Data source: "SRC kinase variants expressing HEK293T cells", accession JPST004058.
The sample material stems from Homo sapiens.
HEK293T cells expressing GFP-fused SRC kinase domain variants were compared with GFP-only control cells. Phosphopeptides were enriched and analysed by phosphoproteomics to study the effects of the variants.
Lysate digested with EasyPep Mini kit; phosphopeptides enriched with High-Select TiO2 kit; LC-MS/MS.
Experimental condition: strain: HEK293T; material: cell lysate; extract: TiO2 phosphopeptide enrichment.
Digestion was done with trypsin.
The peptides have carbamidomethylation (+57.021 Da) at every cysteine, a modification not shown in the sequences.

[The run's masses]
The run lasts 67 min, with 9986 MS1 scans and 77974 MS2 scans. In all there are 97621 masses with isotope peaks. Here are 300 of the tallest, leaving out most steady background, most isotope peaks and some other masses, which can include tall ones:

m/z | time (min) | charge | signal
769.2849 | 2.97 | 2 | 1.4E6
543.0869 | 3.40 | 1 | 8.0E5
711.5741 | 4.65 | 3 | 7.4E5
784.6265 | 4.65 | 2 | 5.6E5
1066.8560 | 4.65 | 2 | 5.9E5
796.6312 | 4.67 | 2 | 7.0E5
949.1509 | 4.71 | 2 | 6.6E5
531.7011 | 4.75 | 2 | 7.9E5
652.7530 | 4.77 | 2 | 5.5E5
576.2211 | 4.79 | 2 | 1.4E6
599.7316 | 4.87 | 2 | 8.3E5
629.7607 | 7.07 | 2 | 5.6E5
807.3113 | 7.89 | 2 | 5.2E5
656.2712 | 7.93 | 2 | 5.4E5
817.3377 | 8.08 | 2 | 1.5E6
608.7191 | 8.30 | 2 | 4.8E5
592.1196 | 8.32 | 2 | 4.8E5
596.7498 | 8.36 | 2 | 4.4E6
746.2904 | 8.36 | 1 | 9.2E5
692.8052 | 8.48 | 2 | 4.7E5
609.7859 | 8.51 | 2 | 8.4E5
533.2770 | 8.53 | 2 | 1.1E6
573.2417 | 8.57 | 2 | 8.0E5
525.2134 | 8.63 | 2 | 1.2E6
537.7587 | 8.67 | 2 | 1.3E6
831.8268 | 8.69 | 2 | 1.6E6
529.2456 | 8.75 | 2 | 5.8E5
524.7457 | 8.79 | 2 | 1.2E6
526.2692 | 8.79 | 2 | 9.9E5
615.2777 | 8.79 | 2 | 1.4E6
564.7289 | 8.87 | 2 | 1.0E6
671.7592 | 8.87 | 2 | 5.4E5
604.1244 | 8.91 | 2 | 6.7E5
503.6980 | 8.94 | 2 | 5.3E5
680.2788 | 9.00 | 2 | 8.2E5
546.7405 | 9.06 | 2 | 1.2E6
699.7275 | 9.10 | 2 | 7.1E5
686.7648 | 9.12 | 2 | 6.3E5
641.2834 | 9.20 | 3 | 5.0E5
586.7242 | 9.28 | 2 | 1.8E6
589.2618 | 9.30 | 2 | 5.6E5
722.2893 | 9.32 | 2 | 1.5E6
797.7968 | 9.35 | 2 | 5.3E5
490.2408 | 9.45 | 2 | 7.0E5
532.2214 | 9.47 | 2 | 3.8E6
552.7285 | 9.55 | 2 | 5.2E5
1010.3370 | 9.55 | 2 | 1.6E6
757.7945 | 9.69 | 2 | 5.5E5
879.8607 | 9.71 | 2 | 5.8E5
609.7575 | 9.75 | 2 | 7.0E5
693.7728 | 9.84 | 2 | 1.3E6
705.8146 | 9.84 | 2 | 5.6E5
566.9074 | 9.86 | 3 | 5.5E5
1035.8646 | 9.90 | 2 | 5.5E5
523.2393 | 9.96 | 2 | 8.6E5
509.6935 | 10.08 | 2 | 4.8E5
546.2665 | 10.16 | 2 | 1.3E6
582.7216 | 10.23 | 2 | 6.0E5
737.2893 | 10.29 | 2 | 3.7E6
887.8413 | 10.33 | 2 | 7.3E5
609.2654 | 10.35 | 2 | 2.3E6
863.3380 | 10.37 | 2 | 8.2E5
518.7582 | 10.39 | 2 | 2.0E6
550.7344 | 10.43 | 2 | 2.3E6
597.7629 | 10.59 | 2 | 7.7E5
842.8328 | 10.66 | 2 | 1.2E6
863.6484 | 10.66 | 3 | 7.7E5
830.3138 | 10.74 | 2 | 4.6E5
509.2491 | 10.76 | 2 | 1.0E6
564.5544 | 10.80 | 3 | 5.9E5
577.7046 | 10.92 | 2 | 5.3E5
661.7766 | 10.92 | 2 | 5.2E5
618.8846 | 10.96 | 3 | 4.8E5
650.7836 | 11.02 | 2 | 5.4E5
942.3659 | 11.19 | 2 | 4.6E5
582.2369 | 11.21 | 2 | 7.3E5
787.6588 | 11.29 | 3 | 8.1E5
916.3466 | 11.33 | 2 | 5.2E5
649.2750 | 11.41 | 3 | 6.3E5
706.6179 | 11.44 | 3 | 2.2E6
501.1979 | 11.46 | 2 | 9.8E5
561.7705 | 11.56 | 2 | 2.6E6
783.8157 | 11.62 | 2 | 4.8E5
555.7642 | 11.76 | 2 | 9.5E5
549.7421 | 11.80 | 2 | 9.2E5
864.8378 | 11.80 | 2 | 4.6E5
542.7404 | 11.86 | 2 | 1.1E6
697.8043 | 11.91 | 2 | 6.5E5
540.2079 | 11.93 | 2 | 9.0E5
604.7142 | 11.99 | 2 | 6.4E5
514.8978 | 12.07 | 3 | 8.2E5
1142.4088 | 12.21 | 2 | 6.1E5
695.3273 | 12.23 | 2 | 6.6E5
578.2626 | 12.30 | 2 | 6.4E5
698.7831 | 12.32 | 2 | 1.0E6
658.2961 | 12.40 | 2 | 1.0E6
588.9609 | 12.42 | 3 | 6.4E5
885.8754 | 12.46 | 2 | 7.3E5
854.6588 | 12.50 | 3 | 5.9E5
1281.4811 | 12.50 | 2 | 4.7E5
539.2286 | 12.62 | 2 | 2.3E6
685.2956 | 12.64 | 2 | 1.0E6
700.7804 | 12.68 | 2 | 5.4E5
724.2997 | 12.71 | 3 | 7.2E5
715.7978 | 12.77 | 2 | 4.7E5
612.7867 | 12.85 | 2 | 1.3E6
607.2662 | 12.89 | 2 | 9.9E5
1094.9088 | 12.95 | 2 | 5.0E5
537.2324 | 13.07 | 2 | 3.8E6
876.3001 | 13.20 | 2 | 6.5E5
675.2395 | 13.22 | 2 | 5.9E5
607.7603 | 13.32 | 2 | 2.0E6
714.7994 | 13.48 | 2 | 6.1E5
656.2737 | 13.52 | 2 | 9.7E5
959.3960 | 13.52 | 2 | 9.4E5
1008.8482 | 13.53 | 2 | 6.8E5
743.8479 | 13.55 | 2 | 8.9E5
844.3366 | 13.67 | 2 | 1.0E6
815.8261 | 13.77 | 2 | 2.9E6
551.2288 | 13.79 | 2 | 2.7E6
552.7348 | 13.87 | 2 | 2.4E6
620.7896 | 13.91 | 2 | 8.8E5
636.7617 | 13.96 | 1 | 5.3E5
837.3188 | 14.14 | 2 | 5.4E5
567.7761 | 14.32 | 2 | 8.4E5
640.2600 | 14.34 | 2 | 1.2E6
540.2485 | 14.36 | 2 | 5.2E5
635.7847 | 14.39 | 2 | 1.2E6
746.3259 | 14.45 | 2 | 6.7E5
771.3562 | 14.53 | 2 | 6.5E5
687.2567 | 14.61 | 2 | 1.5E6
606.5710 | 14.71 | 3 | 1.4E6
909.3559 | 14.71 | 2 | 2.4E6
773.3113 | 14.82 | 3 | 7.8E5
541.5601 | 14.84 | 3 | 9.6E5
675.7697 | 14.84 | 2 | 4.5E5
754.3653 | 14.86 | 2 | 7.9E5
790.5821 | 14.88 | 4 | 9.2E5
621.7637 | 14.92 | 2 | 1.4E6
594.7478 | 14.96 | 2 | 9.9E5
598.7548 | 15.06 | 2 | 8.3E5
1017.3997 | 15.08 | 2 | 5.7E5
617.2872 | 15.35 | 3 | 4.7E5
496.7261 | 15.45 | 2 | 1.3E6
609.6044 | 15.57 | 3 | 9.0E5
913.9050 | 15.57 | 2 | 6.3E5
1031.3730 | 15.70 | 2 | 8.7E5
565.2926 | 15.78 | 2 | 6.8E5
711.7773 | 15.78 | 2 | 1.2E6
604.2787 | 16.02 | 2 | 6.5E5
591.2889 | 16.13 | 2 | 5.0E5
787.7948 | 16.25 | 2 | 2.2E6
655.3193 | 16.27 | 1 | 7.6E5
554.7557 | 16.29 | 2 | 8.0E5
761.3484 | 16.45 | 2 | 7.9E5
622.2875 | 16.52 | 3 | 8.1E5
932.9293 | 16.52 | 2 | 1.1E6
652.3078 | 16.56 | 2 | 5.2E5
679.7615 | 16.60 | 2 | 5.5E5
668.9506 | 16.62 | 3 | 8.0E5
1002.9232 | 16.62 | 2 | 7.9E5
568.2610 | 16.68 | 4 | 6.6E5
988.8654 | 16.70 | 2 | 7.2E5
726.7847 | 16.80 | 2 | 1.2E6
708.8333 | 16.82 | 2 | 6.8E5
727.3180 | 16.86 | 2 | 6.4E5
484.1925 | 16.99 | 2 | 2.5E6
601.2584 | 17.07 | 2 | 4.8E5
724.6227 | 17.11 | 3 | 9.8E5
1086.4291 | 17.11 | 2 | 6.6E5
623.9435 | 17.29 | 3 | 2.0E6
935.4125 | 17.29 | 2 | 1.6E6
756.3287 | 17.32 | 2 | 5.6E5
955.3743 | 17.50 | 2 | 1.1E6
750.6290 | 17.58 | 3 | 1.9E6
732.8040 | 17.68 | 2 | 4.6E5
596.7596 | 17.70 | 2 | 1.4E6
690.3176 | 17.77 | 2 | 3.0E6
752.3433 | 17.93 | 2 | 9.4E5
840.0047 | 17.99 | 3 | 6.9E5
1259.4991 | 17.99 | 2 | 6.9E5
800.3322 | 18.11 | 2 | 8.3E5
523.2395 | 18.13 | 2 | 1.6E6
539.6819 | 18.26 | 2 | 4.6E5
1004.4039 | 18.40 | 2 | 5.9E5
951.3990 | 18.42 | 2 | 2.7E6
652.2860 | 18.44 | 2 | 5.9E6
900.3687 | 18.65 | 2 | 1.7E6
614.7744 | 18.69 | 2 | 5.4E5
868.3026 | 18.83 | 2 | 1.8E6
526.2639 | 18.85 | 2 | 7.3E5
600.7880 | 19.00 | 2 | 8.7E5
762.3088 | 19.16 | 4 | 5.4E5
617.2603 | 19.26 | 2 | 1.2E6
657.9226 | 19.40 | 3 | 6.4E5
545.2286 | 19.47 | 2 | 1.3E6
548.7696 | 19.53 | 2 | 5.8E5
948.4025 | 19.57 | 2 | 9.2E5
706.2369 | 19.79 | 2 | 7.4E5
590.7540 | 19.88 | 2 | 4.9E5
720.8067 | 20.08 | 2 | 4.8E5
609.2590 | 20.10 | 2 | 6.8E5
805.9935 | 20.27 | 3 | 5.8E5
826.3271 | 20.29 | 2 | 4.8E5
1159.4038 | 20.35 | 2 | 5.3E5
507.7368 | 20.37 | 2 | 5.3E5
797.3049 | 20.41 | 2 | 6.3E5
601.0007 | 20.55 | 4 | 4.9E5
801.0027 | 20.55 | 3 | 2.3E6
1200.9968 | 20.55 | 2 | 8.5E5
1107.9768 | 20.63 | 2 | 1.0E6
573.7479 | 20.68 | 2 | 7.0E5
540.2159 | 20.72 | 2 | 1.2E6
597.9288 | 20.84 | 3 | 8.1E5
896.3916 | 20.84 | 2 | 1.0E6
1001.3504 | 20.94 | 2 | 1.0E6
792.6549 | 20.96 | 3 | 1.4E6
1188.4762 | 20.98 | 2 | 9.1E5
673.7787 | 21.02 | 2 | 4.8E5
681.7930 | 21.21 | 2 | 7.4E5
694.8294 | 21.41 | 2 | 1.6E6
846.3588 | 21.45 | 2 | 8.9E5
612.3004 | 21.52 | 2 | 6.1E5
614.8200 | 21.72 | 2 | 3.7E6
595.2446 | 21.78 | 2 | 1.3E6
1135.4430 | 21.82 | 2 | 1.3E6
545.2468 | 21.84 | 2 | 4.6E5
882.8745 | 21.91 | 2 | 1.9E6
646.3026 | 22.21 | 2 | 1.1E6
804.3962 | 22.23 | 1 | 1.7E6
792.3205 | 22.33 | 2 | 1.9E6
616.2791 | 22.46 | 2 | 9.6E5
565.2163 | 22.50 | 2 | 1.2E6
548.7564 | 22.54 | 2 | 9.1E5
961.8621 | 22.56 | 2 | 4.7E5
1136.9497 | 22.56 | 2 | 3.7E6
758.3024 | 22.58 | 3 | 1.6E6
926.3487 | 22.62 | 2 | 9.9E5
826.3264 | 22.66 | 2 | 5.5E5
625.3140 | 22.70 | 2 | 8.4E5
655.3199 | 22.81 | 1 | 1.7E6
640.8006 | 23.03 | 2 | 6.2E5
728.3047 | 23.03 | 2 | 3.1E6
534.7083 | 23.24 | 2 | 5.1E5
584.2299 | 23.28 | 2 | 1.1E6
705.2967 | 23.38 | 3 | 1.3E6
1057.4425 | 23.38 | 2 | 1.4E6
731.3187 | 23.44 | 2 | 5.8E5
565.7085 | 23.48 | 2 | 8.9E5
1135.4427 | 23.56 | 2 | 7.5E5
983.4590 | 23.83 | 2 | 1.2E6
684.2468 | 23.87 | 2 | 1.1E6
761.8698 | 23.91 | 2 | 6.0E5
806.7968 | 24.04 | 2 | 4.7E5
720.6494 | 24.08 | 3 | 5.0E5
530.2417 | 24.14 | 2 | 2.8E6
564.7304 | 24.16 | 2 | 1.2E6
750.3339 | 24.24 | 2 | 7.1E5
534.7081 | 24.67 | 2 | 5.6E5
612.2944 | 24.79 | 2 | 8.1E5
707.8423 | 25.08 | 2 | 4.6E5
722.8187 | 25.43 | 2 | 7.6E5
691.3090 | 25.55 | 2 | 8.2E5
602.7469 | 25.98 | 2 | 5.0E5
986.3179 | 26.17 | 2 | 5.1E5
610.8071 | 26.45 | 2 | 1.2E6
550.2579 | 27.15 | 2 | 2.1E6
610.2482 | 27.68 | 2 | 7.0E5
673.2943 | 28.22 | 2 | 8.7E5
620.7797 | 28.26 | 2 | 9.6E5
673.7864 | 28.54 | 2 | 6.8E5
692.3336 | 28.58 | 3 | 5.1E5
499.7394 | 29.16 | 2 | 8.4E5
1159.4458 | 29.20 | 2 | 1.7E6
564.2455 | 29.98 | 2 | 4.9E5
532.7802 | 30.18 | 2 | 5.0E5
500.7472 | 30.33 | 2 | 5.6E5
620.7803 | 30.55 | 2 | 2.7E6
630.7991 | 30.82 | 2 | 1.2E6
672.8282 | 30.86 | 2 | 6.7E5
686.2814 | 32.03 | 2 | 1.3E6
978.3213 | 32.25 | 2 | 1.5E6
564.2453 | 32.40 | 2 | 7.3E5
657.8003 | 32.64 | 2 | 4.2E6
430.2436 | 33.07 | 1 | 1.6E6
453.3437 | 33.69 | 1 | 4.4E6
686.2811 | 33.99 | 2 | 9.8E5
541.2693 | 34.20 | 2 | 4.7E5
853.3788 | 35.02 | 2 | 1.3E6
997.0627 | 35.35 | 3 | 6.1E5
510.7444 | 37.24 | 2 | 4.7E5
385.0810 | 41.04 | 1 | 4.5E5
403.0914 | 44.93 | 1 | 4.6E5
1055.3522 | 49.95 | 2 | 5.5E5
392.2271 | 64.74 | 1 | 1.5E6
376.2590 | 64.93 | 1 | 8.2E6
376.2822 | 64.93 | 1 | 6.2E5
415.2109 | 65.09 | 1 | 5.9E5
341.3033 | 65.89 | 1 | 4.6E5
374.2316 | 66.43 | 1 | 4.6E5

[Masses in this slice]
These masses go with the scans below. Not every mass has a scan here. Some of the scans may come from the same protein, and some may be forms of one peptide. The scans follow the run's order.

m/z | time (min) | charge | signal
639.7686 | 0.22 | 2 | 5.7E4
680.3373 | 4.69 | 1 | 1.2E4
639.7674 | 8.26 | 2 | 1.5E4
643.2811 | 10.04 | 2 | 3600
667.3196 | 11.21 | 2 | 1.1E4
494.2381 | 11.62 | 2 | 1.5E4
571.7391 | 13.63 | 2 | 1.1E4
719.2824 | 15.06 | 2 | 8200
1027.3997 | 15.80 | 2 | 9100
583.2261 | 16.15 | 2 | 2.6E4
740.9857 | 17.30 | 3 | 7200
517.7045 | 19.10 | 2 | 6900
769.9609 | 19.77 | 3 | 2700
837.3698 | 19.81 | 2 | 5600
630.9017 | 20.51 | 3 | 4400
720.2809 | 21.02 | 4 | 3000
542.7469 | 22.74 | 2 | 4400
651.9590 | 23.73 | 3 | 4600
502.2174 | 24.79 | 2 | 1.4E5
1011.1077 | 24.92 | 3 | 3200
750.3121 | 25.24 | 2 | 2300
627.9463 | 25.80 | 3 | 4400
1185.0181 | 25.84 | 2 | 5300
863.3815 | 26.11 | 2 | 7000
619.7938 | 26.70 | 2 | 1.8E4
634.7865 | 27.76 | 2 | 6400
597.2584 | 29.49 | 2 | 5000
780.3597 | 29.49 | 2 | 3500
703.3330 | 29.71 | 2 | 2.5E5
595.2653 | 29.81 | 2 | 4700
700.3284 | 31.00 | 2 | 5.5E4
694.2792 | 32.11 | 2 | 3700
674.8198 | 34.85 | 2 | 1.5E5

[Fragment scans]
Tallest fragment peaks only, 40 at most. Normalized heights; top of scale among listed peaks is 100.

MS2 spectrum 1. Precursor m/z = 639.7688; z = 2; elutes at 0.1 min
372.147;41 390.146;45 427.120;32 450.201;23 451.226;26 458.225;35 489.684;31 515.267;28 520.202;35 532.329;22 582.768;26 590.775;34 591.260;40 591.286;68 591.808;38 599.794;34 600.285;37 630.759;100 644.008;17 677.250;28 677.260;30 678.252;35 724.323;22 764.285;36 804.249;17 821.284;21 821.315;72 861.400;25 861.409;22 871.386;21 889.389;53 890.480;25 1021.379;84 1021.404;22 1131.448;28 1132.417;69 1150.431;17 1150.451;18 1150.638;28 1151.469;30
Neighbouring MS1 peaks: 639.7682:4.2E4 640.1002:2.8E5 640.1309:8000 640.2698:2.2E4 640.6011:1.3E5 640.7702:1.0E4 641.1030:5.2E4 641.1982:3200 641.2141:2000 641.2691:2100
Annotation: y2 (390.146); b4 (458.225); prec-H3PO4 2+ (590.775); prec-H2O 2+ (630.759); y5 (677.250); y6 (764.285); y7 (821.315); a9 (861.400); b9-H2O (871.386); b9 (889.389); y9 (1021.379); b10 (1132.417); y10 (1150.431)
Peptide: KEAEGSSAEY[+79.9663]K [99%]
From: Nuclear autoantigenic sperm protein (NASP, P49321)

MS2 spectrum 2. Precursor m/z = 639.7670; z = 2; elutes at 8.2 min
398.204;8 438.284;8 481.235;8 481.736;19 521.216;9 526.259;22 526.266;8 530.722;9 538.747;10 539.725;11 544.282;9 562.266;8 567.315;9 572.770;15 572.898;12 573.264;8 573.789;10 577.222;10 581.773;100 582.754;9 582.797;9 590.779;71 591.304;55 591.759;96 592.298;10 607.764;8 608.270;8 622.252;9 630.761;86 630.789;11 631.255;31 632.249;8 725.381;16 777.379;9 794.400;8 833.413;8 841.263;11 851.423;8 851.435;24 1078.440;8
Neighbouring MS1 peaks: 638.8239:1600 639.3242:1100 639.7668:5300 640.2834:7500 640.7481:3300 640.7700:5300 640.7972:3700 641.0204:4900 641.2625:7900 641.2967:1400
Annotation: y10-H3PO4 2+ (526.259); y9-H2O 2+ (530.722); y9 2+ (539.725); y4 (567.315); prec-H3PO4 2+ (590.779); prec-H2O 2+ (630.761); prec-NH3 2+ (631.255); y6 (725.381); y7-H3PO4 (794.400); b8 (841.263); y8-H3PO4 (851.423); y9 (1078.440)
Peptide: EAEGS[+79.9663]SAEYKK [98%]
From: Nuclear autoantigenic sperm protein (NASP, P49321)

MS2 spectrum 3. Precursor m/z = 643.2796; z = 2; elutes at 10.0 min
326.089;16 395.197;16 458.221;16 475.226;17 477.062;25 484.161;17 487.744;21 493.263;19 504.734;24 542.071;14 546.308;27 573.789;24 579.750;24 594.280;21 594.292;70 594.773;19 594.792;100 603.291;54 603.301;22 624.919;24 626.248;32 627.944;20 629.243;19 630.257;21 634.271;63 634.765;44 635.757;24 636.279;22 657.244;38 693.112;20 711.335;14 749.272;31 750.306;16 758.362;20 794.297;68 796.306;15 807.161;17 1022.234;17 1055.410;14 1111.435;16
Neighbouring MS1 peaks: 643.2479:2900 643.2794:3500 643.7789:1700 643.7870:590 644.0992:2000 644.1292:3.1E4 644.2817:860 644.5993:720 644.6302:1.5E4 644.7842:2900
Annotation: y3 (395.197); y4-NH3 (475.226); prec-H3PO4 2+ (594.292); prec-H3PO4 2+ iso1 (594.792); a5 (629.243); prec-H2O 2+ (634.271); prec-NH3 2+ (634.765); b5 (657.244); y6 (758.362); b6 (794.297); b9 (1111.435)
Peptide: GAY[+79.9663]REHPYGR [99%]
From: KH domain-containing, RNA-binding, signal transduction-associated protein 1 (KHDRBS1, Q07666)

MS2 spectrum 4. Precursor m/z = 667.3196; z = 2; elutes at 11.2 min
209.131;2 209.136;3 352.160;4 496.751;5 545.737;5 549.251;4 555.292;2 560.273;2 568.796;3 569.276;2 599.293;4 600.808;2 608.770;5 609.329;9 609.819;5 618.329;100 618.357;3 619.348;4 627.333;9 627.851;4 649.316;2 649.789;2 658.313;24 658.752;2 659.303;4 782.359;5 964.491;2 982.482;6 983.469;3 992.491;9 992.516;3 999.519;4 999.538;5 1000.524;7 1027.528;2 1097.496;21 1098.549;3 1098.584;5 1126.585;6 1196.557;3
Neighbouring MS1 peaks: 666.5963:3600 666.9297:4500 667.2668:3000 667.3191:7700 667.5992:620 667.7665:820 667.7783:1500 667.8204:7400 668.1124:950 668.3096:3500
Annotation: a2 (209.136); b3 (352.160); b9-H3PO4 2+ (496.751); b9 2+ (545.737); y9 2+ (549.251); prec-H3PO4 2+ (618.329); prec-H2O 2+ (658.313); y6 (782.359); b9-H3PO4 (992.491); y9-H3PO4 (999.519); y9 (1097.496); y10-H3PO4 (1098.584); y10 (1196.557)
Peptide: HVDSLSQRS[+79.9663]PK [90%]; or HVDSLS[+79.9663]QRSPK [10%]
From: Septin-9 (SEPTIN9, Q9UHD8)

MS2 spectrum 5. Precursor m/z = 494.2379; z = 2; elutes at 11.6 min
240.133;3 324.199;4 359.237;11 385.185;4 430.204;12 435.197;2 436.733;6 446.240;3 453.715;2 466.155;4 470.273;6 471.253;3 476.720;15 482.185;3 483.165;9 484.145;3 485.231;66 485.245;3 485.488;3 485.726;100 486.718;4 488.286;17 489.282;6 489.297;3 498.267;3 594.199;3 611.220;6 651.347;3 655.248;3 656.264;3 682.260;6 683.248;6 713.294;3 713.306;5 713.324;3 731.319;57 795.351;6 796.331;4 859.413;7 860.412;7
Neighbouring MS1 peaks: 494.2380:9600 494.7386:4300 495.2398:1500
Annotation: b2-NH3 (240.133); y3 (359.237); y6 2+ (430.204); y4-H2O (470.273); y4-NH3 (471.253); b3-H2O (482.185); b3-NH3 (483.165); prec-H2O 2+ (485.231); prec-NH3 2+ (485.726); y4 (488.286); b4-H2O (611.220); b5-H2O (682.260); b5-NH3 (683.248); y5-H2O (713.306); y5 (731.319); b6-H2O (795.351); b6-NH3 (796.331); y6 (859.413); y6 iso1 (860.412)
Peptide: QKY[+79.9663]EALR [99%]
From: Spliceosome-associated protein CWC27 homolog (CWC27, Q6UX04)

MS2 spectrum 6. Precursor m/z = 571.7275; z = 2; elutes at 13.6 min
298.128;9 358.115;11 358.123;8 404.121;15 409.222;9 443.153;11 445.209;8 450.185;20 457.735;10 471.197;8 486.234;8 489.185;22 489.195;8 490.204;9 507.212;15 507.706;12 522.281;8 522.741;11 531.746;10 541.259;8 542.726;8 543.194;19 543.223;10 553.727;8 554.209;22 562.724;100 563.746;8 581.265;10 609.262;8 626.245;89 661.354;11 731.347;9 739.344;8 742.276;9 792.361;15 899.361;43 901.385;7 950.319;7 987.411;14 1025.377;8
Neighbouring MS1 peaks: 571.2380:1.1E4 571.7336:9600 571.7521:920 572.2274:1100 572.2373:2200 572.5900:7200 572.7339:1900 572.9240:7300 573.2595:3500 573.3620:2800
Annotation: b3 (404.121); y6 2+ (450.185); y3 (489.185); y7 2+ (507.212); prec-H3PO4 2+ (522.741); prec-H2O 2+ (562.724); y4 (626.245); y6 (899.361); b7-H2O (950.319)
Peptide: ENCLHY[+79.9663]AR [99%]
From: Zinc finger protein 592 (ZNF592, Q92610)

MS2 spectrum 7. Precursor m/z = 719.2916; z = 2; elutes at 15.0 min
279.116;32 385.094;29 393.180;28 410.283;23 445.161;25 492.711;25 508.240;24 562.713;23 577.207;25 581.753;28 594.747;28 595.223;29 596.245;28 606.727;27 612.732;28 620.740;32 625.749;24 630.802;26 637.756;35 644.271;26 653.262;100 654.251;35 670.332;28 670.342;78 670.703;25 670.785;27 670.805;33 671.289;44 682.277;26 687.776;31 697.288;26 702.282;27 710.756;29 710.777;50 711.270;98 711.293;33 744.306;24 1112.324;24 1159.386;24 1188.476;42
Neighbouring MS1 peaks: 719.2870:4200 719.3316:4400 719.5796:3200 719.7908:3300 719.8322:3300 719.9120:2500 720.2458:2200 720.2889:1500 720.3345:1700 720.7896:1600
Annotation: y11 2+ (637.756); b11 2+ (653.262); prec-NH3 2+ (710.777)
Peptide: YSGGNYRDNYDN [60%]
From: RNA-binding protein 3 (RBM3, P98179), if the peptide is right

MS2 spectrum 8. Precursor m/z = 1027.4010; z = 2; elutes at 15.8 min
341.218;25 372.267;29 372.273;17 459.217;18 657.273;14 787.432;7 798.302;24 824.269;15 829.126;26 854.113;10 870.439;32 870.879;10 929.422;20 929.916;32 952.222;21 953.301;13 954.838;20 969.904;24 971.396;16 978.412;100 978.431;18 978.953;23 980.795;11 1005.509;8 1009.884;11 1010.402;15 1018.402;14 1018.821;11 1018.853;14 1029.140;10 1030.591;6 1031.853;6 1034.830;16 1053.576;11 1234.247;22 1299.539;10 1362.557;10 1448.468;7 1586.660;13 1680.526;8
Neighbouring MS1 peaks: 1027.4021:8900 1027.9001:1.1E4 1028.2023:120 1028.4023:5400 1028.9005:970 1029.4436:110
Annotation: y3 (372.267); b4 (459.217); b6-H3PO4 (657.273); y7 (787.432); y13 2+ (798.302); b7-H2O (824.269); b8-H2O (953.301); prec-H3PO4 2+ (978.412); prec-H2O 2+ (1018.402); y11 (1299.539)
Peptide: SEEIS[+79.9663]ESES[+79.9663]EETNAPKK [45%]; or SEEIS[+79.9663]ES[+79.9663]ESEETNAPKK [20%]; or SEEISES[+79.9663]ES[+79.9663]EETNAPKK [5%]; or S[+79.9663]EEISESES[+79.9663]EETNAPKK [5%]
From: Atrophin-1 (ATN1, P54259), if the peptide is right

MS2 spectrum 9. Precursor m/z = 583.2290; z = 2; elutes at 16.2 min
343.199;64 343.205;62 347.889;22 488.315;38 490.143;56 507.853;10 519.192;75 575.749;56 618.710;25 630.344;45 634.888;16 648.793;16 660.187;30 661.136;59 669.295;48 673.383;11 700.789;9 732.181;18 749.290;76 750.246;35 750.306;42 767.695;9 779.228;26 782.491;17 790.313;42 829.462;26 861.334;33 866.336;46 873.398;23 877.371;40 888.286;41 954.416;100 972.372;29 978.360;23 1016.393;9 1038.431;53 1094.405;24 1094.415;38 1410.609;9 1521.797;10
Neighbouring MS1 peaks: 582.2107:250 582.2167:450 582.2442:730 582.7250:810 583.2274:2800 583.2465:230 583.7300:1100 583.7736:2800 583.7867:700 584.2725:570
Annotation: y3 (343.205); y7 2+ (519.192); b5 (660.187); y5 (749.290); y6 (877.371); y8 (1094.415)
Peptide: AGCQY[+79.9663]YAPR [90%]; or AGCQYY[+79.9663]APR [10%]
From: Enhancer of polycomb homolog 2 (EPC2, Q52LR7)

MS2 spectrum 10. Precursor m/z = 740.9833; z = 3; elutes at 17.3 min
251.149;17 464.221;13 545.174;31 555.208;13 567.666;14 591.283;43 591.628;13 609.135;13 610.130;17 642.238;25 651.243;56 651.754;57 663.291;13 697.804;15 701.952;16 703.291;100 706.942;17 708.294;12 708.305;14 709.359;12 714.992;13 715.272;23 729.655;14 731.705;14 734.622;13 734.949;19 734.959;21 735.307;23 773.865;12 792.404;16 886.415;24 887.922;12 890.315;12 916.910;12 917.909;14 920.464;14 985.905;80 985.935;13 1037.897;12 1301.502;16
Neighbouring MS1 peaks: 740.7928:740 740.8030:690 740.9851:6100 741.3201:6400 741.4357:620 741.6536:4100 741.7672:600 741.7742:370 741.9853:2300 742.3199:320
Annotation: b2 (251.149); y9-H2O 2+ (642.238); y9 2+ (651.243); y16 3+ (703.291); y10 2+ (715.272); prec-NH3 3+ (735.307); b7 (792.404); y5 (890.315); b8 (920.464); y15 2+ (985.905); y9 (1301.502)
Peptide: IHNAENIQPGEQKY[+79.9663]EY[+79.9663]K [90%]
From: Eukaryotic translation initiation factor 4 gamma 1 (EIF4G1, Q04637)

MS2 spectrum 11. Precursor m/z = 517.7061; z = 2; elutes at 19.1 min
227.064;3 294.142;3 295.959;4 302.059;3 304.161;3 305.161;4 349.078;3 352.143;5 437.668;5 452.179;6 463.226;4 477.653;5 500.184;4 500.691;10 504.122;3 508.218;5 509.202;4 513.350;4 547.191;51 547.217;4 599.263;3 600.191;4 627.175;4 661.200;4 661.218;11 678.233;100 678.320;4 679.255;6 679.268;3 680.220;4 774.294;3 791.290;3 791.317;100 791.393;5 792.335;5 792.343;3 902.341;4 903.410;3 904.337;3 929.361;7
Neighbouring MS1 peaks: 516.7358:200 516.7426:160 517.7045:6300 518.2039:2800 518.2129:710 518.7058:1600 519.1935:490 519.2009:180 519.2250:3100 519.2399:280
Annotation: b2-NH3 (227.064); y2 (304.161); int. MY[+79.9663]E (504.122); y3 (547.191); y4-NH3 (661.200); y4 (678.233); y5-NH3 (774.294); y5 (791.317); y6-NH3 (902.341)
Peptide: DQIMY[+79.9663]ER [99%]
From: Nuclear valosin-containing protein-like (NVL, O15381)

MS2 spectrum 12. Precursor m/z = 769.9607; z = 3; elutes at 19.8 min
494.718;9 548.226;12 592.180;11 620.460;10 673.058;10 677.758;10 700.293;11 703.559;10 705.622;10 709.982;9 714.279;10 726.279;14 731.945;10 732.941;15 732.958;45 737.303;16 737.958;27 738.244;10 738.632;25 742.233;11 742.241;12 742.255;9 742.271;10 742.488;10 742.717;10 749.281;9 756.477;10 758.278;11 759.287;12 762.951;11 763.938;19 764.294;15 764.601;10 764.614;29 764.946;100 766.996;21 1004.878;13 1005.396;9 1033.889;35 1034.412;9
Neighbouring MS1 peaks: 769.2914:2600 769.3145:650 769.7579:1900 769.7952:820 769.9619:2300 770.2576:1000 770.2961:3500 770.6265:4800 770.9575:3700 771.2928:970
Annotation: y18 3+ (731.945); prec-H3PO4 3+ (737.303); prec-NH3 3+ (764.294); y16 2+ (1004.878)
Peptide: NQGGYDRYSGGNY[+79.9663]RDNYDN [15%]; or NQGGY[+79.9663]DRYSGGNYRDNYDN [15%]; or NQGGYDRYSGGNYRDNY[+79.9663]DN [15%]; or NQGGYDRY[+79.9663]SGGNYRDNYDN [10%]
From: RNA-binding protein 3 (RBM3, P98179), if the peptide is right

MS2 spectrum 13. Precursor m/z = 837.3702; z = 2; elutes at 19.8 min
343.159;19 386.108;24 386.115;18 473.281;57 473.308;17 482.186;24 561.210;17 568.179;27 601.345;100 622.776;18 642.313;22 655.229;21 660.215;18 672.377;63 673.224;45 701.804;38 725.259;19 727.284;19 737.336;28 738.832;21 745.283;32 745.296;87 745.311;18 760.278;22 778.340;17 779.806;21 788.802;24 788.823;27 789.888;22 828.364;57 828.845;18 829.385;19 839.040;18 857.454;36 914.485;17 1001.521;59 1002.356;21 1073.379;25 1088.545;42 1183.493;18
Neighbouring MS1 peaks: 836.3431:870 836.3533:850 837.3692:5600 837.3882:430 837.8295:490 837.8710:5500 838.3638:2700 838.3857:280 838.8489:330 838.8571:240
Annotation: b4 (343.159); int. AAY[+79.9663] (386.108); y5 (473.281); b5-H2O (568.179); y7 (601.345); y8 (672.377); b6 (673.224); y16 2+ (701.804); y17 2+ (737.336); prec-H2O 2+ (828.364); prec-NH3 2+ (828.845); y11 (857.454); y12 (914.485); y13 (1001.521); b11 (1002.356); b12 (1073.379); y14 (1088.545)
Peptide: EAAAY[+79.9663]SSGGGAAGAGLAGR [99%]
From: Transcription factor GATA-4 (GATA4, P43694)

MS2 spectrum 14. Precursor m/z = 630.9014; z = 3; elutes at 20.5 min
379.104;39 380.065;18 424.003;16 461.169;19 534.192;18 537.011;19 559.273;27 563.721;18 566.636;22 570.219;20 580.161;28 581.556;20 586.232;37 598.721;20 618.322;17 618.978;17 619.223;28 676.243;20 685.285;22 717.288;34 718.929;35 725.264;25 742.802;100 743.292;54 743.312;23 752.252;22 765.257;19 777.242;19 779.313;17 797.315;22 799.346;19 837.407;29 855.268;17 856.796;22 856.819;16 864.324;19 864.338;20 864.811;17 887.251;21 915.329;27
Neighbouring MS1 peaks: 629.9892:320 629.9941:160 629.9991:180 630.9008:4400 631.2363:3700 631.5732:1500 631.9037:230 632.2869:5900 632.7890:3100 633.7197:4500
Annotation: a2 (379.104); y10 2+ (563.721); b9 2+ (570.219); b10 2+ (598.721); y12 2+ (685.285); y13 2+ (742.802); b5 (765.257); y14 2+ (864.324); y7 (915.329)
Peptide: YY[+79.9663]DSRPGGYGY[+79.9663]GYGR [50%]; or YY[+79.9663]DSRPGGYGYGY[+79.9663]GR [25%]; or YY[+79.9663]DSRPGGY[+79.9663]GYGYGR [15%]
From: RNA-binding protein 3 (RBM3, P98179)

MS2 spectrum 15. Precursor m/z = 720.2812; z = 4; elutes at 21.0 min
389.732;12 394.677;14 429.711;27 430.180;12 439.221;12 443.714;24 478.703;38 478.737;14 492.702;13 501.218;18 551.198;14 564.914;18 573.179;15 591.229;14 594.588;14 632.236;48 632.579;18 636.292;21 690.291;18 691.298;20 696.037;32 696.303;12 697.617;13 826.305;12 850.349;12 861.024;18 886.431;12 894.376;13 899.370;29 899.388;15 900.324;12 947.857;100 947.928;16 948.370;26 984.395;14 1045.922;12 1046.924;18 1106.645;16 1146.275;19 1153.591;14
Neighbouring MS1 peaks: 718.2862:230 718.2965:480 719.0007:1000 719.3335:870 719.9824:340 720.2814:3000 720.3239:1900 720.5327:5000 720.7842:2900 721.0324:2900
Annotation: no assignments
Peptide: unknown

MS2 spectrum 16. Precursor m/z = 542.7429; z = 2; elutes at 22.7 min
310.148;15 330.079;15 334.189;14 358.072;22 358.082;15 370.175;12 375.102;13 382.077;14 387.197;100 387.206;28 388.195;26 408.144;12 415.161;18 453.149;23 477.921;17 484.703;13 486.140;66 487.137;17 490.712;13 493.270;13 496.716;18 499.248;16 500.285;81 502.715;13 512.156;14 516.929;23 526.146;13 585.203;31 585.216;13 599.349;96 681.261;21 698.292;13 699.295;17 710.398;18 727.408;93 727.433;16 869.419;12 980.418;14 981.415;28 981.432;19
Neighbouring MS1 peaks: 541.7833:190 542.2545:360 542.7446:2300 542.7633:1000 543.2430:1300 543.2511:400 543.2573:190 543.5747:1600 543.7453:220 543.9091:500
Annotation: a2 (330.079); b2 (358.082); y3-NH3 (370.175); y3 (387.197); b3 (486.140); y4 (500.285); b4 (585.203); y5 (599.349); b5-NH3 (681.261); b5 (698.292); y6 (727.408)
Peptide: NY[+79.9663]QVLPDR [90%]
From: tRNA (adenine(58)-N(1))-methyltransferase non-catalytic subunit TRM6 (TRMT6, Q9UJA5)

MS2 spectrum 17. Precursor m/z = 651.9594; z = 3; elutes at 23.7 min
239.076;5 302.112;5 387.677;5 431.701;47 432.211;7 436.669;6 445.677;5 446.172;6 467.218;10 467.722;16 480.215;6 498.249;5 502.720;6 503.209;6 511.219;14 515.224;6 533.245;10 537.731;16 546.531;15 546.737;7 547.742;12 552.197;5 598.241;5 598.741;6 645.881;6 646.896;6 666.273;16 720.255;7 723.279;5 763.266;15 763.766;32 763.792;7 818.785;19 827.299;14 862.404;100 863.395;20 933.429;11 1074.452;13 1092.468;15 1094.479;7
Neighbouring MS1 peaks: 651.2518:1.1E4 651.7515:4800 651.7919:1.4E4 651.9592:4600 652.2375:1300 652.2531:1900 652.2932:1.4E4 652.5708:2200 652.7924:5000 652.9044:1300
Annotation: y8 2+ (431.701); b7-H2O 2+ (445.677); y9 2+ (467.218); y4 (480.215); b8 2+ (511.219); b9-H2O 2+ (537.731); b9 2+ (546.737); y6 (666.273); y9 (933.429); b9-H2O (1074.452); b9 (1092.468)
Peptide: EERS[+79.9663]PQTLAPVGEDAM[+15.9949]K [80%]; or EERSPQT[+79.9663]LAPVGEDAM[+15.9949]K [10%]
From: Symplekin (SYMPK, Q92797)

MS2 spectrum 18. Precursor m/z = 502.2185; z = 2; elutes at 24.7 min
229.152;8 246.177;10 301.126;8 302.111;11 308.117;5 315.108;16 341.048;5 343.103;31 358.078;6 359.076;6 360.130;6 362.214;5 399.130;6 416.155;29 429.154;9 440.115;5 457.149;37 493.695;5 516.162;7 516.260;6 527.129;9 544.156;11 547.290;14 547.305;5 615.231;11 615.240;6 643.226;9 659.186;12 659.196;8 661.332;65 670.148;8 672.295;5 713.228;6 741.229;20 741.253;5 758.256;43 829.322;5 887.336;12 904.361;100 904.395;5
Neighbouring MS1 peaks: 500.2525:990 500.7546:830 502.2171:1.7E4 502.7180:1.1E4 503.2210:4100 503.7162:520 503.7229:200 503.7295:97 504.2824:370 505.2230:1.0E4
Annotation: y2-NH3 (229.152); a2 (315.108); b2 (343.103); int. Y[+79.9663]N (358.078); int. NWD (416.155); a3 (429.154); b3 (457.149); int. Y[+79.9663]NW (544.156); y4 (547.290); a4 (615.231); b4 (643.226); int. Y[+79.9663]NWD (659.186); y5 (661.332); b5-NH3 (741.229); b5 (758.256); y6-NH3 (887.336); y6 (904.361)
Peptide: VY[+79.9663]NWDVK [99%]
From: Prefoldin subunit 3 (VBP1, P61758)

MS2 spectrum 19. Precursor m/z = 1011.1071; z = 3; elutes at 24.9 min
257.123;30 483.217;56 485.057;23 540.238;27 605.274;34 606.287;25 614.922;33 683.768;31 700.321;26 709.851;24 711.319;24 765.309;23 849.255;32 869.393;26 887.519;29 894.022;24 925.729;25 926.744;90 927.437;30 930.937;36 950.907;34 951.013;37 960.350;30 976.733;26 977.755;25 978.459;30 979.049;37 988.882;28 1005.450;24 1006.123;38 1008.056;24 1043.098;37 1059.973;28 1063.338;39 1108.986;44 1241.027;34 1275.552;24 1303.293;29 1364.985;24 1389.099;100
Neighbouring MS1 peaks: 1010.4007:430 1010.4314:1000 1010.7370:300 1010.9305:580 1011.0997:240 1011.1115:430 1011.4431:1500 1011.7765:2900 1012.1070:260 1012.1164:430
Annotation: b4 (257.123); b6 (483.217); b7 (540.238); y5 (605.274); y17-H3PO4 2+ (927.437); b25-NH3 2+ (1241.027)
Peptide: GGAAPEGPNEAEVTS[+79.9663]GKPEQEVPDAEEEK [35%]; or GGAAPEGPNEAEVT[+79.9663]SGKPEQEVPDAEEEK [20%]
From: Nuclear autoantigenic sperm protein (NASP, P49321), if the peptide is right

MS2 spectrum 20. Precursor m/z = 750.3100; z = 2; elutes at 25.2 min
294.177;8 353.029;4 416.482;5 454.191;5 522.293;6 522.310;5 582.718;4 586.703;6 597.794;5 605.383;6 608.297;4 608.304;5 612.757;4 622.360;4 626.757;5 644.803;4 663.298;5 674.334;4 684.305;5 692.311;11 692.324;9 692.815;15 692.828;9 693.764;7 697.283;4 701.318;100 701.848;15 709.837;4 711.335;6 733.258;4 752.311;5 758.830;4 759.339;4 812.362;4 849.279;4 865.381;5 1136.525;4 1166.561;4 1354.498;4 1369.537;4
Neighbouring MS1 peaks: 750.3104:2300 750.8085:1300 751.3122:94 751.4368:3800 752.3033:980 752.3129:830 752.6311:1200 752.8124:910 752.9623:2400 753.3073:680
Annotation: y2 (294.177); y4 (522.293); prec-H3PO4 2+ (701.318); b7 (849.279)
Peptide: S[+79.9663]SQDHVDEEVFK [65%]; or SS[+79.9663]QDHVDEEVFK [25%]
From: Serine/threonine-protein kinase RIO1 (RIOK1, Q9BRS2)

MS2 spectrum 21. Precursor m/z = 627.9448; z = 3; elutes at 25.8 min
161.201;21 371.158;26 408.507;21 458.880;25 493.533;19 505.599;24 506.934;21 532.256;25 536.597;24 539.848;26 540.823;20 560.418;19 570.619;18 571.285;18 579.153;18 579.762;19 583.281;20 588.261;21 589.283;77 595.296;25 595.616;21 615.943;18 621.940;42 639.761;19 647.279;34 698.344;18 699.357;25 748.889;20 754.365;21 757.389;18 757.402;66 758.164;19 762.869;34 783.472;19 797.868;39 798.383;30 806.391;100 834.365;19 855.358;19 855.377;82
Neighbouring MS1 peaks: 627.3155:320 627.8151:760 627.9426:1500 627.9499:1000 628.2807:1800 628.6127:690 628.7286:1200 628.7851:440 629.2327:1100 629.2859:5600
Annotation: b4-H2O (371.158); b6 (589.283); prec-H3PO4 3+ (595.296); prec-H2O 3+ (621.940); y11 2+ (647.279); y13-H3PO4 2+ (698.344); y14-H3PO4 2+ (762.869); y15-H3PO4 2+ (806.391); y15 2+ (855.377)
Peptide: TASESISNLS[+79.9663]EAGS[+79.9663]IKK [60%]; or TASESIS[+79.9663]NLS[+79.9663]EAGSIKK [10%]; or TASESIS[+79.9663]NLSEAGS[+79.9663]IKK [10%]
From: CAP-Gly domain-containing linker protein 1 (CLIP1, P30622)

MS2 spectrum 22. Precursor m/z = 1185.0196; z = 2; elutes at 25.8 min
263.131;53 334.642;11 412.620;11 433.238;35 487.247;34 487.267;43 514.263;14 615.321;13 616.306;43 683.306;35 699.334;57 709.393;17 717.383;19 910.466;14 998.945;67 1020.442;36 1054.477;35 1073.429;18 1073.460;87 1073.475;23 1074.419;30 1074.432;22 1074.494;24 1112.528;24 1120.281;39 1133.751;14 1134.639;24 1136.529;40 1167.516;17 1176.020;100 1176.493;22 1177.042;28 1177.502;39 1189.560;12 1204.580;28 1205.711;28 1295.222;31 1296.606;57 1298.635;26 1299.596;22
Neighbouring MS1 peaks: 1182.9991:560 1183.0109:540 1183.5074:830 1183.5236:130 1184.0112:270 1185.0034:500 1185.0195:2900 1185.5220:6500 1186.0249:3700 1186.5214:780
Annotation: y4 (433.238); b5 (487.247); b6 (615.321); b7-NH3 (699.334); y6 (709.393); y8 (910.466); b9 (1073.429); y10 (1112.528); prec-H2O 2+ (1176.020); prec-NH3 2+ (1176.493); y12 (1296.606)
Peptide: SSAQLQTNY[+79.9663]PSSDNSLYTNAK [85%]
From: Isoform 2 of Protein max (MAX, P61244-2) (or a close relative)

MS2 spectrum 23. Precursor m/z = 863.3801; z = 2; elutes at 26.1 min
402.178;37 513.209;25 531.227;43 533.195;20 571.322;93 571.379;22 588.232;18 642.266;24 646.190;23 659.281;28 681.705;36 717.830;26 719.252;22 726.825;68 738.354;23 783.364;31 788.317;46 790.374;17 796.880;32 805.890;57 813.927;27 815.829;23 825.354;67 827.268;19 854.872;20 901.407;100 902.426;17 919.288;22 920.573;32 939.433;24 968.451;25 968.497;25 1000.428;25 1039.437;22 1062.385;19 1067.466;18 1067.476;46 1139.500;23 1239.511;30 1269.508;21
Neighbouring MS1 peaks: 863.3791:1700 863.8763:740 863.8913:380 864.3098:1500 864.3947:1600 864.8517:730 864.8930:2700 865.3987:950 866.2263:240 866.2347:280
Annotation: b3 (402.178); b4-H2O (513.209); b4 (531.227); y5 (571.322); b6-NH3 (642.266); b6 (659.281); y13-H2O 2+ (717.830); y13 2+ (726.825); y14 2+ (783.364); b7 (788.317); y7 (825.354); prec-NH3 2+ (854.872); b8 (901.407); y9 (1067.476)
Peptide: CLQEGAEISS[+79.9663]PAVER [90%]; or CLQEGAEIS[+79.9663]SPAVER [10%]
From: Zinc phosphodiesterase ELAC protein 2 (ELAC2, Q9BQ52)

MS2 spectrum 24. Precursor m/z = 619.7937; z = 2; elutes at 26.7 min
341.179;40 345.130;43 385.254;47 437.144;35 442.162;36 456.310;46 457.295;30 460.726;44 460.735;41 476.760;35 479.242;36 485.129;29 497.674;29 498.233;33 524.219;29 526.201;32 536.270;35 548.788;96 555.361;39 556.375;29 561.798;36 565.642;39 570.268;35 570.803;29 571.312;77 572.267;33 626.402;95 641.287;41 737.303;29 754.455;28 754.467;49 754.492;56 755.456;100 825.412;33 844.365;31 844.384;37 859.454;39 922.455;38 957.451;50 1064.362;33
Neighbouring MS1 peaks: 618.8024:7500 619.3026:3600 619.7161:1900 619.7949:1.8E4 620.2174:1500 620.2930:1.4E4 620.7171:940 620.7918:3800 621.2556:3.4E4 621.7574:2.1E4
Annotation: y3 (385.254); y9-H3PO4 2+ (476.760); b4 (485.129); y5 (555.361); prec-H3PO4 2+ (570.803); y6 (626.402); y7 (754.455)
Peptide: TSS[+79.9663]EQAVALPR [65%]; or TS[+79.9663]SEQAVALPR [30%]
From: Nuclear factor of activated T-cells, cytoplasmic 4 (NFATC4, Q14934)

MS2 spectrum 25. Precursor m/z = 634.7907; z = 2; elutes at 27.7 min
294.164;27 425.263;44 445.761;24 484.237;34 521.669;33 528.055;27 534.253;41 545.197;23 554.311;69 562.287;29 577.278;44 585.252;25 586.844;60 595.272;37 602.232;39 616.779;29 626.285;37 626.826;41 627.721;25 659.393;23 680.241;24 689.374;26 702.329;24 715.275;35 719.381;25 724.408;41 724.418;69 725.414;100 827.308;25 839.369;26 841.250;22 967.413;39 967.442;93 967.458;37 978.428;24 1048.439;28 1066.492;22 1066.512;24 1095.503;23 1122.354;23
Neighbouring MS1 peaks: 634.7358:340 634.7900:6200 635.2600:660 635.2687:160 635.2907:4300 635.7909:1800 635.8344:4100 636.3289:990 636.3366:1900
Annotation: y3 (425.263); y4 (554.311); y9 2+ (577.278); prec-NH3 2+ (626.285); b6 (715.275); y6 (724.408); y7 (967.442); y8 (1066.512)
Peptide: DSVY[+79.9663]GLELHR [99%]
From: Spindlin-4 (SPIN4, Q56A73)

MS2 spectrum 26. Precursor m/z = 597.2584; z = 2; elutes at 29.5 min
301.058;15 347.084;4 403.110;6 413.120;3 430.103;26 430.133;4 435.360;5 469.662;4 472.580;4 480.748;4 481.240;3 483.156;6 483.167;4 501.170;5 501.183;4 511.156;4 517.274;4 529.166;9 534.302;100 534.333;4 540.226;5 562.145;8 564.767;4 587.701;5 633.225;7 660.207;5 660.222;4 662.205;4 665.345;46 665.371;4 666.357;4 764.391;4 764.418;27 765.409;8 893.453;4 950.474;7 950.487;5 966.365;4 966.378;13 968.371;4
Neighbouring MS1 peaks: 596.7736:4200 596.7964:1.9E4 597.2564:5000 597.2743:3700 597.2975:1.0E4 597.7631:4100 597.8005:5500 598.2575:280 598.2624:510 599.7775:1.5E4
Annotation: b2 (301.058); b3 (430.103); a4 (501.170); b4-H2O (511.156); y4-NH3 (517.274); b4 (529.166); y4 (534.302); b5 (660.207); y5 (665.345); y6 (764.418); y7 (893.453); y8 (950.474)
Peptide: Y[+79.9663]GEVMPVYR [99%]
From: Protein TMED8 (TMED8, Q6PL24)

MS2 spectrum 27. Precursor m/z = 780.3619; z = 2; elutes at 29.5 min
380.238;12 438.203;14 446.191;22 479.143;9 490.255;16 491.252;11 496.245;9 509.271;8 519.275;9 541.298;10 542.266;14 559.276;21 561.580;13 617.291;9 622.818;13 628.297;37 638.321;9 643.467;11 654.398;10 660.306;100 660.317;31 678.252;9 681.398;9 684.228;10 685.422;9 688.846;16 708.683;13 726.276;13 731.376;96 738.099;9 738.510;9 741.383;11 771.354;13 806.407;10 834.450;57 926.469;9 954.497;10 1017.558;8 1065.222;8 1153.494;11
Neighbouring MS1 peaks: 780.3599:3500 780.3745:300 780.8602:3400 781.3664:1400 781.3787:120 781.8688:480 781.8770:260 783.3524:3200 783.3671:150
Annotation: b4 (446.191); y4 (491.252); b5 (559.276); b6-H3PO4 (628.297); y5 (638.321); b6 (726.276); prec-H3PO4 2+ (731.376); prec-H2O 2+ (771.354); y7 (834.450); b10-NH3 (1153.494)
Peptide: DSDKLS[+79.9663]PVFTQSR [80%]
From: Mitogen-activated protein kinase kinase kinase 1 (MAP3K1, Q13233), if the peptide is right

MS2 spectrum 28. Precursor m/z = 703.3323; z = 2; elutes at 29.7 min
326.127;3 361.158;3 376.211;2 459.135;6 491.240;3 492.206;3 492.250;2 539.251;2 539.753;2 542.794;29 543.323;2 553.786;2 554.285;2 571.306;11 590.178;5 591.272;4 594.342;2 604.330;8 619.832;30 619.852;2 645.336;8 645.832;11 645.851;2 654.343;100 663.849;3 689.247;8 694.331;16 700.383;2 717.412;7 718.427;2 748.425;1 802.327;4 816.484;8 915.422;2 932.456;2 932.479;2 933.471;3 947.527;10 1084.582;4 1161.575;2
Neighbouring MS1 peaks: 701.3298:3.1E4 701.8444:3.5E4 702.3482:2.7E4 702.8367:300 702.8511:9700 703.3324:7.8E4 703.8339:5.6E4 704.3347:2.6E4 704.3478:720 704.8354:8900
Annotation: int. GHM (326.127); b4-H3PO4 (361.158); b4 (459.135); y4 (491.240); b5-H3PO4 (492.206); y9 2+ (542.794); y10 2+ (571.306); b5 (590.178); b6-H3PO4 (591.272); y5 (604.330); y11 2+ (619.832); prec-H3PO4 2+ (654.343); b6 (689.247); prec-H2O 2+ (694.331); y6-NH3 (700.383); y6 (717.412); b7 (802.327); y7 (816.484); b8 (915.422); b9-H3PO4 (932.456); y8 (947.527); y9 (1084.582); b11-H3PO4 (1161.575)
Peptide: S[+79.9663]PGHMVILDQTK [99%]
From: SAFB-like transcription modulator (SLTM, Q9NWH9)

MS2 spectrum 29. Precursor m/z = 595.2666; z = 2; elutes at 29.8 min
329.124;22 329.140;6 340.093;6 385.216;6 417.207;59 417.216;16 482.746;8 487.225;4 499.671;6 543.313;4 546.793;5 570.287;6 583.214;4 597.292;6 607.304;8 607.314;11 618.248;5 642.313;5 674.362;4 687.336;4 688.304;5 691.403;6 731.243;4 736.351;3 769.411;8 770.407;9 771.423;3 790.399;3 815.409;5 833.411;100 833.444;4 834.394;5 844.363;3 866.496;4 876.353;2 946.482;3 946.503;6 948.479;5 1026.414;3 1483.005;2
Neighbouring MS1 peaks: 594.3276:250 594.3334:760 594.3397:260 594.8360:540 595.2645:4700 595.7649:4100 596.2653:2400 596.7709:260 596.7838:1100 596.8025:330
Annotation: a2 (329.124); y7 2+ (417.207); y5-CH4SO (543.313); b4 (583.214); y5 (607.314); y6 (736.351); y7-CH4SO (769.411); y7-H2O (815.409); y7 (833.411); y8 (946.482)
Peptide: Y[+79.9663]LPELM[+15.9949]AEK [99%]
From: KH domain-containing, RNA-binding, signal transduction-associated protein 1 (KHDRBS1, Q07666) (or a close relative)

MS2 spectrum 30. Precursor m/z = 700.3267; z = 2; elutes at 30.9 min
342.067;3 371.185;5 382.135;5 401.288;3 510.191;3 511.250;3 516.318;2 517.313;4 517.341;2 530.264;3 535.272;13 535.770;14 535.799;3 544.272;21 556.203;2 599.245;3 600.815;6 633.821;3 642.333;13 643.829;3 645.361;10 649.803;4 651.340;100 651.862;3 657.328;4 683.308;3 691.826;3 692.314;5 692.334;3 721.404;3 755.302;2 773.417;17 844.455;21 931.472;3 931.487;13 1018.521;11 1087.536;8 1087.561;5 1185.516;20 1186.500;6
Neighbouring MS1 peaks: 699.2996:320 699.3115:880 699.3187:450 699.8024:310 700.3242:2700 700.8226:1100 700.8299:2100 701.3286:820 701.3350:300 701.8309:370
Annotation: b3 (382.135); y3 (401.288); y4 (516.318); y10-H3PO4 2+ (544.272); b5 (556.203); y11-H3PO4 2+ (600.815); y5 (645.361); y11 2+ (649.803); prec-H3PO4 2+ (651.340); b7-H3PO4 (657.328); b7 (755.302); y6 (773.417); y7 (844.455); y8 (931.487); y9 (1018.521); y10-H3PO4 (1087.536); y10 (1185.516)
Peptide: TLS[+79.9663]SSAQEDIIR [98%]
From: SH2 domain-containing protein 4A (SH2D4A, Q9H788)

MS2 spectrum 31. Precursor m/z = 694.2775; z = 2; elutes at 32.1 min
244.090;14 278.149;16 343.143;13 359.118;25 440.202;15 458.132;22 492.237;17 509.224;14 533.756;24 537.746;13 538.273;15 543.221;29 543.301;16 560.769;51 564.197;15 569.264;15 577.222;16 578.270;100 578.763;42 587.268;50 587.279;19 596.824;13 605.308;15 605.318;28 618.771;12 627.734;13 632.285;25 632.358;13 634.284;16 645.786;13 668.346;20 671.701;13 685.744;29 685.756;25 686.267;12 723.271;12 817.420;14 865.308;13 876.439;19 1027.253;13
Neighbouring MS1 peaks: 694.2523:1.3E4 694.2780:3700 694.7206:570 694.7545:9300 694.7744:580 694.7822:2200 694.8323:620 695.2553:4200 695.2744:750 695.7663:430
Annotation: y2 (278.149); y9-H3PO4 2+ (509.224); y10-H3PO4 2+ (537.746); y5 (605.318); prec-NH3 2+ (685.756)
Peptide: SQGS[+79.9663]PMDPMVMK [85%]; or S[+79.9663]QGSPMDPMVMK [5%]
From: AT-rich interactive domain-containing protein 1B (ARID1B, Q8NFD5)

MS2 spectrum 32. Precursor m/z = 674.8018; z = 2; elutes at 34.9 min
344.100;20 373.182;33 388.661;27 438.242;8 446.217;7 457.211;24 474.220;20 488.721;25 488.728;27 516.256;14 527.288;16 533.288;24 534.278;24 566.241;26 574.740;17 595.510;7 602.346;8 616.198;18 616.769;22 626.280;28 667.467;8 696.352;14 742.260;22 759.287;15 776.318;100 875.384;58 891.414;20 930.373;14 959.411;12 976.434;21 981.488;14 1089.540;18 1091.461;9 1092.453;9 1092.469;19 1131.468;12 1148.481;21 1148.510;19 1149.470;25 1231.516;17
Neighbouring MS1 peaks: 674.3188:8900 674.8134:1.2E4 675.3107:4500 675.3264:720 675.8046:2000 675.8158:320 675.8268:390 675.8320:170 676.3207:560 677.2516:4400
Annotation: y5 2+ (388.661); b5 (474.220); y7 2+ (488.721); y4-NH3 (516.256); y4 (533.288); y9 2+ (574.740); y5-NH3 (759.287); y5 (776.318); y6 (875.384); y7-NH3 (959.411); y7 (976.434); y8 (1091.461); y9-NH3 (1131.468); y9 (1148.481); y10-H2O (1231.516)
Peptide: VTGDTVY[+79.9663]NMLR [99%]
From: Spliceosome-associated protein CWC27 homolog (CWC27, Q6UX04)

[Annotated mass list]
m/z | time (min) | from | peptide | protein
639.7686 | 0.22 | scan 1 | KEAEGSSAEY[+79.9663]K | NASP
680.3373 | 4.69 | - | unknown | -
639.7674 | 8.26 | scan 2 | EAEGS[+79.9663]SAEYKK | NASP
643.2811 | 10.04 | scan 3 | GAY[+79.9663]REHPYGR | KHDRBS1
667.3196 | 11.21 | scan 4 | HVDSLSQRS[+79.9663]PK (site uncertain) | SEPTIN9
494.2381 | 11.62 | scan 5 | QKY[+79.9663]EALR | CWC27
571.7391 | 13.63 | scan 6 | ENCLHY[+79.9663]AR | ZNF592
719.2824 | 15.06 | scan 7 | YSGGNYRDNYDN (uncertain) | RBM3, if the peptide is right
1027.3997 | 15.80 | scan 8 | SEEIS[+79.9663]ESES[+79.9663]EETNAPKK (only a guess) | ATN1, if the peptide is right
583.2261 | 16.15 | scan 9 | AGCQY[+79.9663]YAPR (site uncertain) | EPC2
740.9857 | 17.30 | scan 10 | IHNAENIQPGEQKY[+79.9663]EY[+79.9663]K | EIF4G1
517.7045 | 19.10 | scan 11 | DQIMY[+79.9663]ER | NVL
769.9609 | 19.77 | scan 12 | NQGGYDRYSGGNY[+79.9663]RDNYDN (only a guess) | RBM3, if the peptide is right
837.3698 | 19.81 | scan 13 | EAAAY[+79.9663]SSGGGAAGAGLAGR | GATA4
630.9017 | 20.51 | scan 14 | YY[+79.9663]DSRPGGYGY[+79.9663]GYGR (site uncertain) | RBM3
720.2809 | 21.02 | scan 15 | unknown | -
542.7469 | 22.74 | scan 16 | NY[+79.9663]QVLPDR | TRMT6
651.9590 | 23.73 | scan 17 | EERS[+79.9663]PQTLAPVGEDAM[+15.9949]K (site uncertain) | SYMPK
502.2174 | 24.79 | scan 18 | VY[+79.9663]NWDVK | VBP1
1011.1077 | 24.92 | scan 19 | GGAAPEGPNEAEVTS[+79.9663]GKPEQEVPDAEEEK (only a guess) | NASP, if the peptide is right
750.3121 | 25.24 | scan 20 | S[+79.9663]SQDHVDEEVFK (site uncertain) | RIOK1
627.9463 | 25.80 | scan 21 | TASESISNLS[+79.9663]EAGS[+79.9663]IKK (site uncertain) | CLIP1
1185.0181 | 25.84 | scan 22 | SSAQLQTNY[+79.9663]PSSDNSLYTNAK | MAX (or a close relative)
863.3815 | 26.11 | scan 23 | CLQEGAEISS[+79.9663]PAVER (site uncertain) | ELAC2
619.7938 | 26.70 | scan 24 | TSS[+79.9663]EQAVALPR (site uncertain) | NFATC4
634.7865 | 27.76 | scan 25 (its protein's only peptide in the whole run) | DSVY[+79.9663]GLELHR | SPIN4 (rests on one peptide)
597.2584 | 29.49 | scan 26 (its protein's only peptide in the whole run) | Y[+79.9663]GEVMPVYR | TMED8 (rests on one peptide)
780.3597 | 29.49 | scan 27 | DSDKLS[+79.9663]PVFTQSR (uncertain) | MAP3K1, if the peptide is right
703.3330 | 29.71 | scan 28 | S[+79.9663]PGHMVILDQTK | SLTM
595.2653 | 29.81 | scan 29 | Y[+79.9663]LPELM[+15.9949]AEK | KHDRBS1 (or a close relative)
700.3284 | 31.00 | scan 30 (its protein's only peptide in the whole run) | TLS[+79.9663]SSAQEDIIR | SH2D4A (rests on one peptide)
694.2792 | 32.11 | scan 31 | SQGS[+79.9663]PMDPMVMK (site uncertain) | ARID1B
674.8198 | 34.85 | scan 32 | VTGDTVY[+79.9663]NMLR | CWC27

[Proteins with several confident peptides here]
- Scans 1 and 2: 2 peptides of Nuclear autoantigenic sperm protein (NASP, P49321). These scans cover residues 626-637 of its 788 residues. Scan 19 may belong here too.
- Scans 3 and 29: 2 peptides of KH domain-containing, RNA-binding, signal transduction-associated protein 1 (KHDRBS1, Q07666). These scans cover residues 103-111 and 433-442 of its 443 residues. 1 of the peptides could also come from a close relative.
- Scans 5 and 32: 2 peptides of Spliceosome-associated protein CWC27 homolog (CWC27, Q6UX04). These scans cover residues 133-143 and 365-371 of its 472 residues.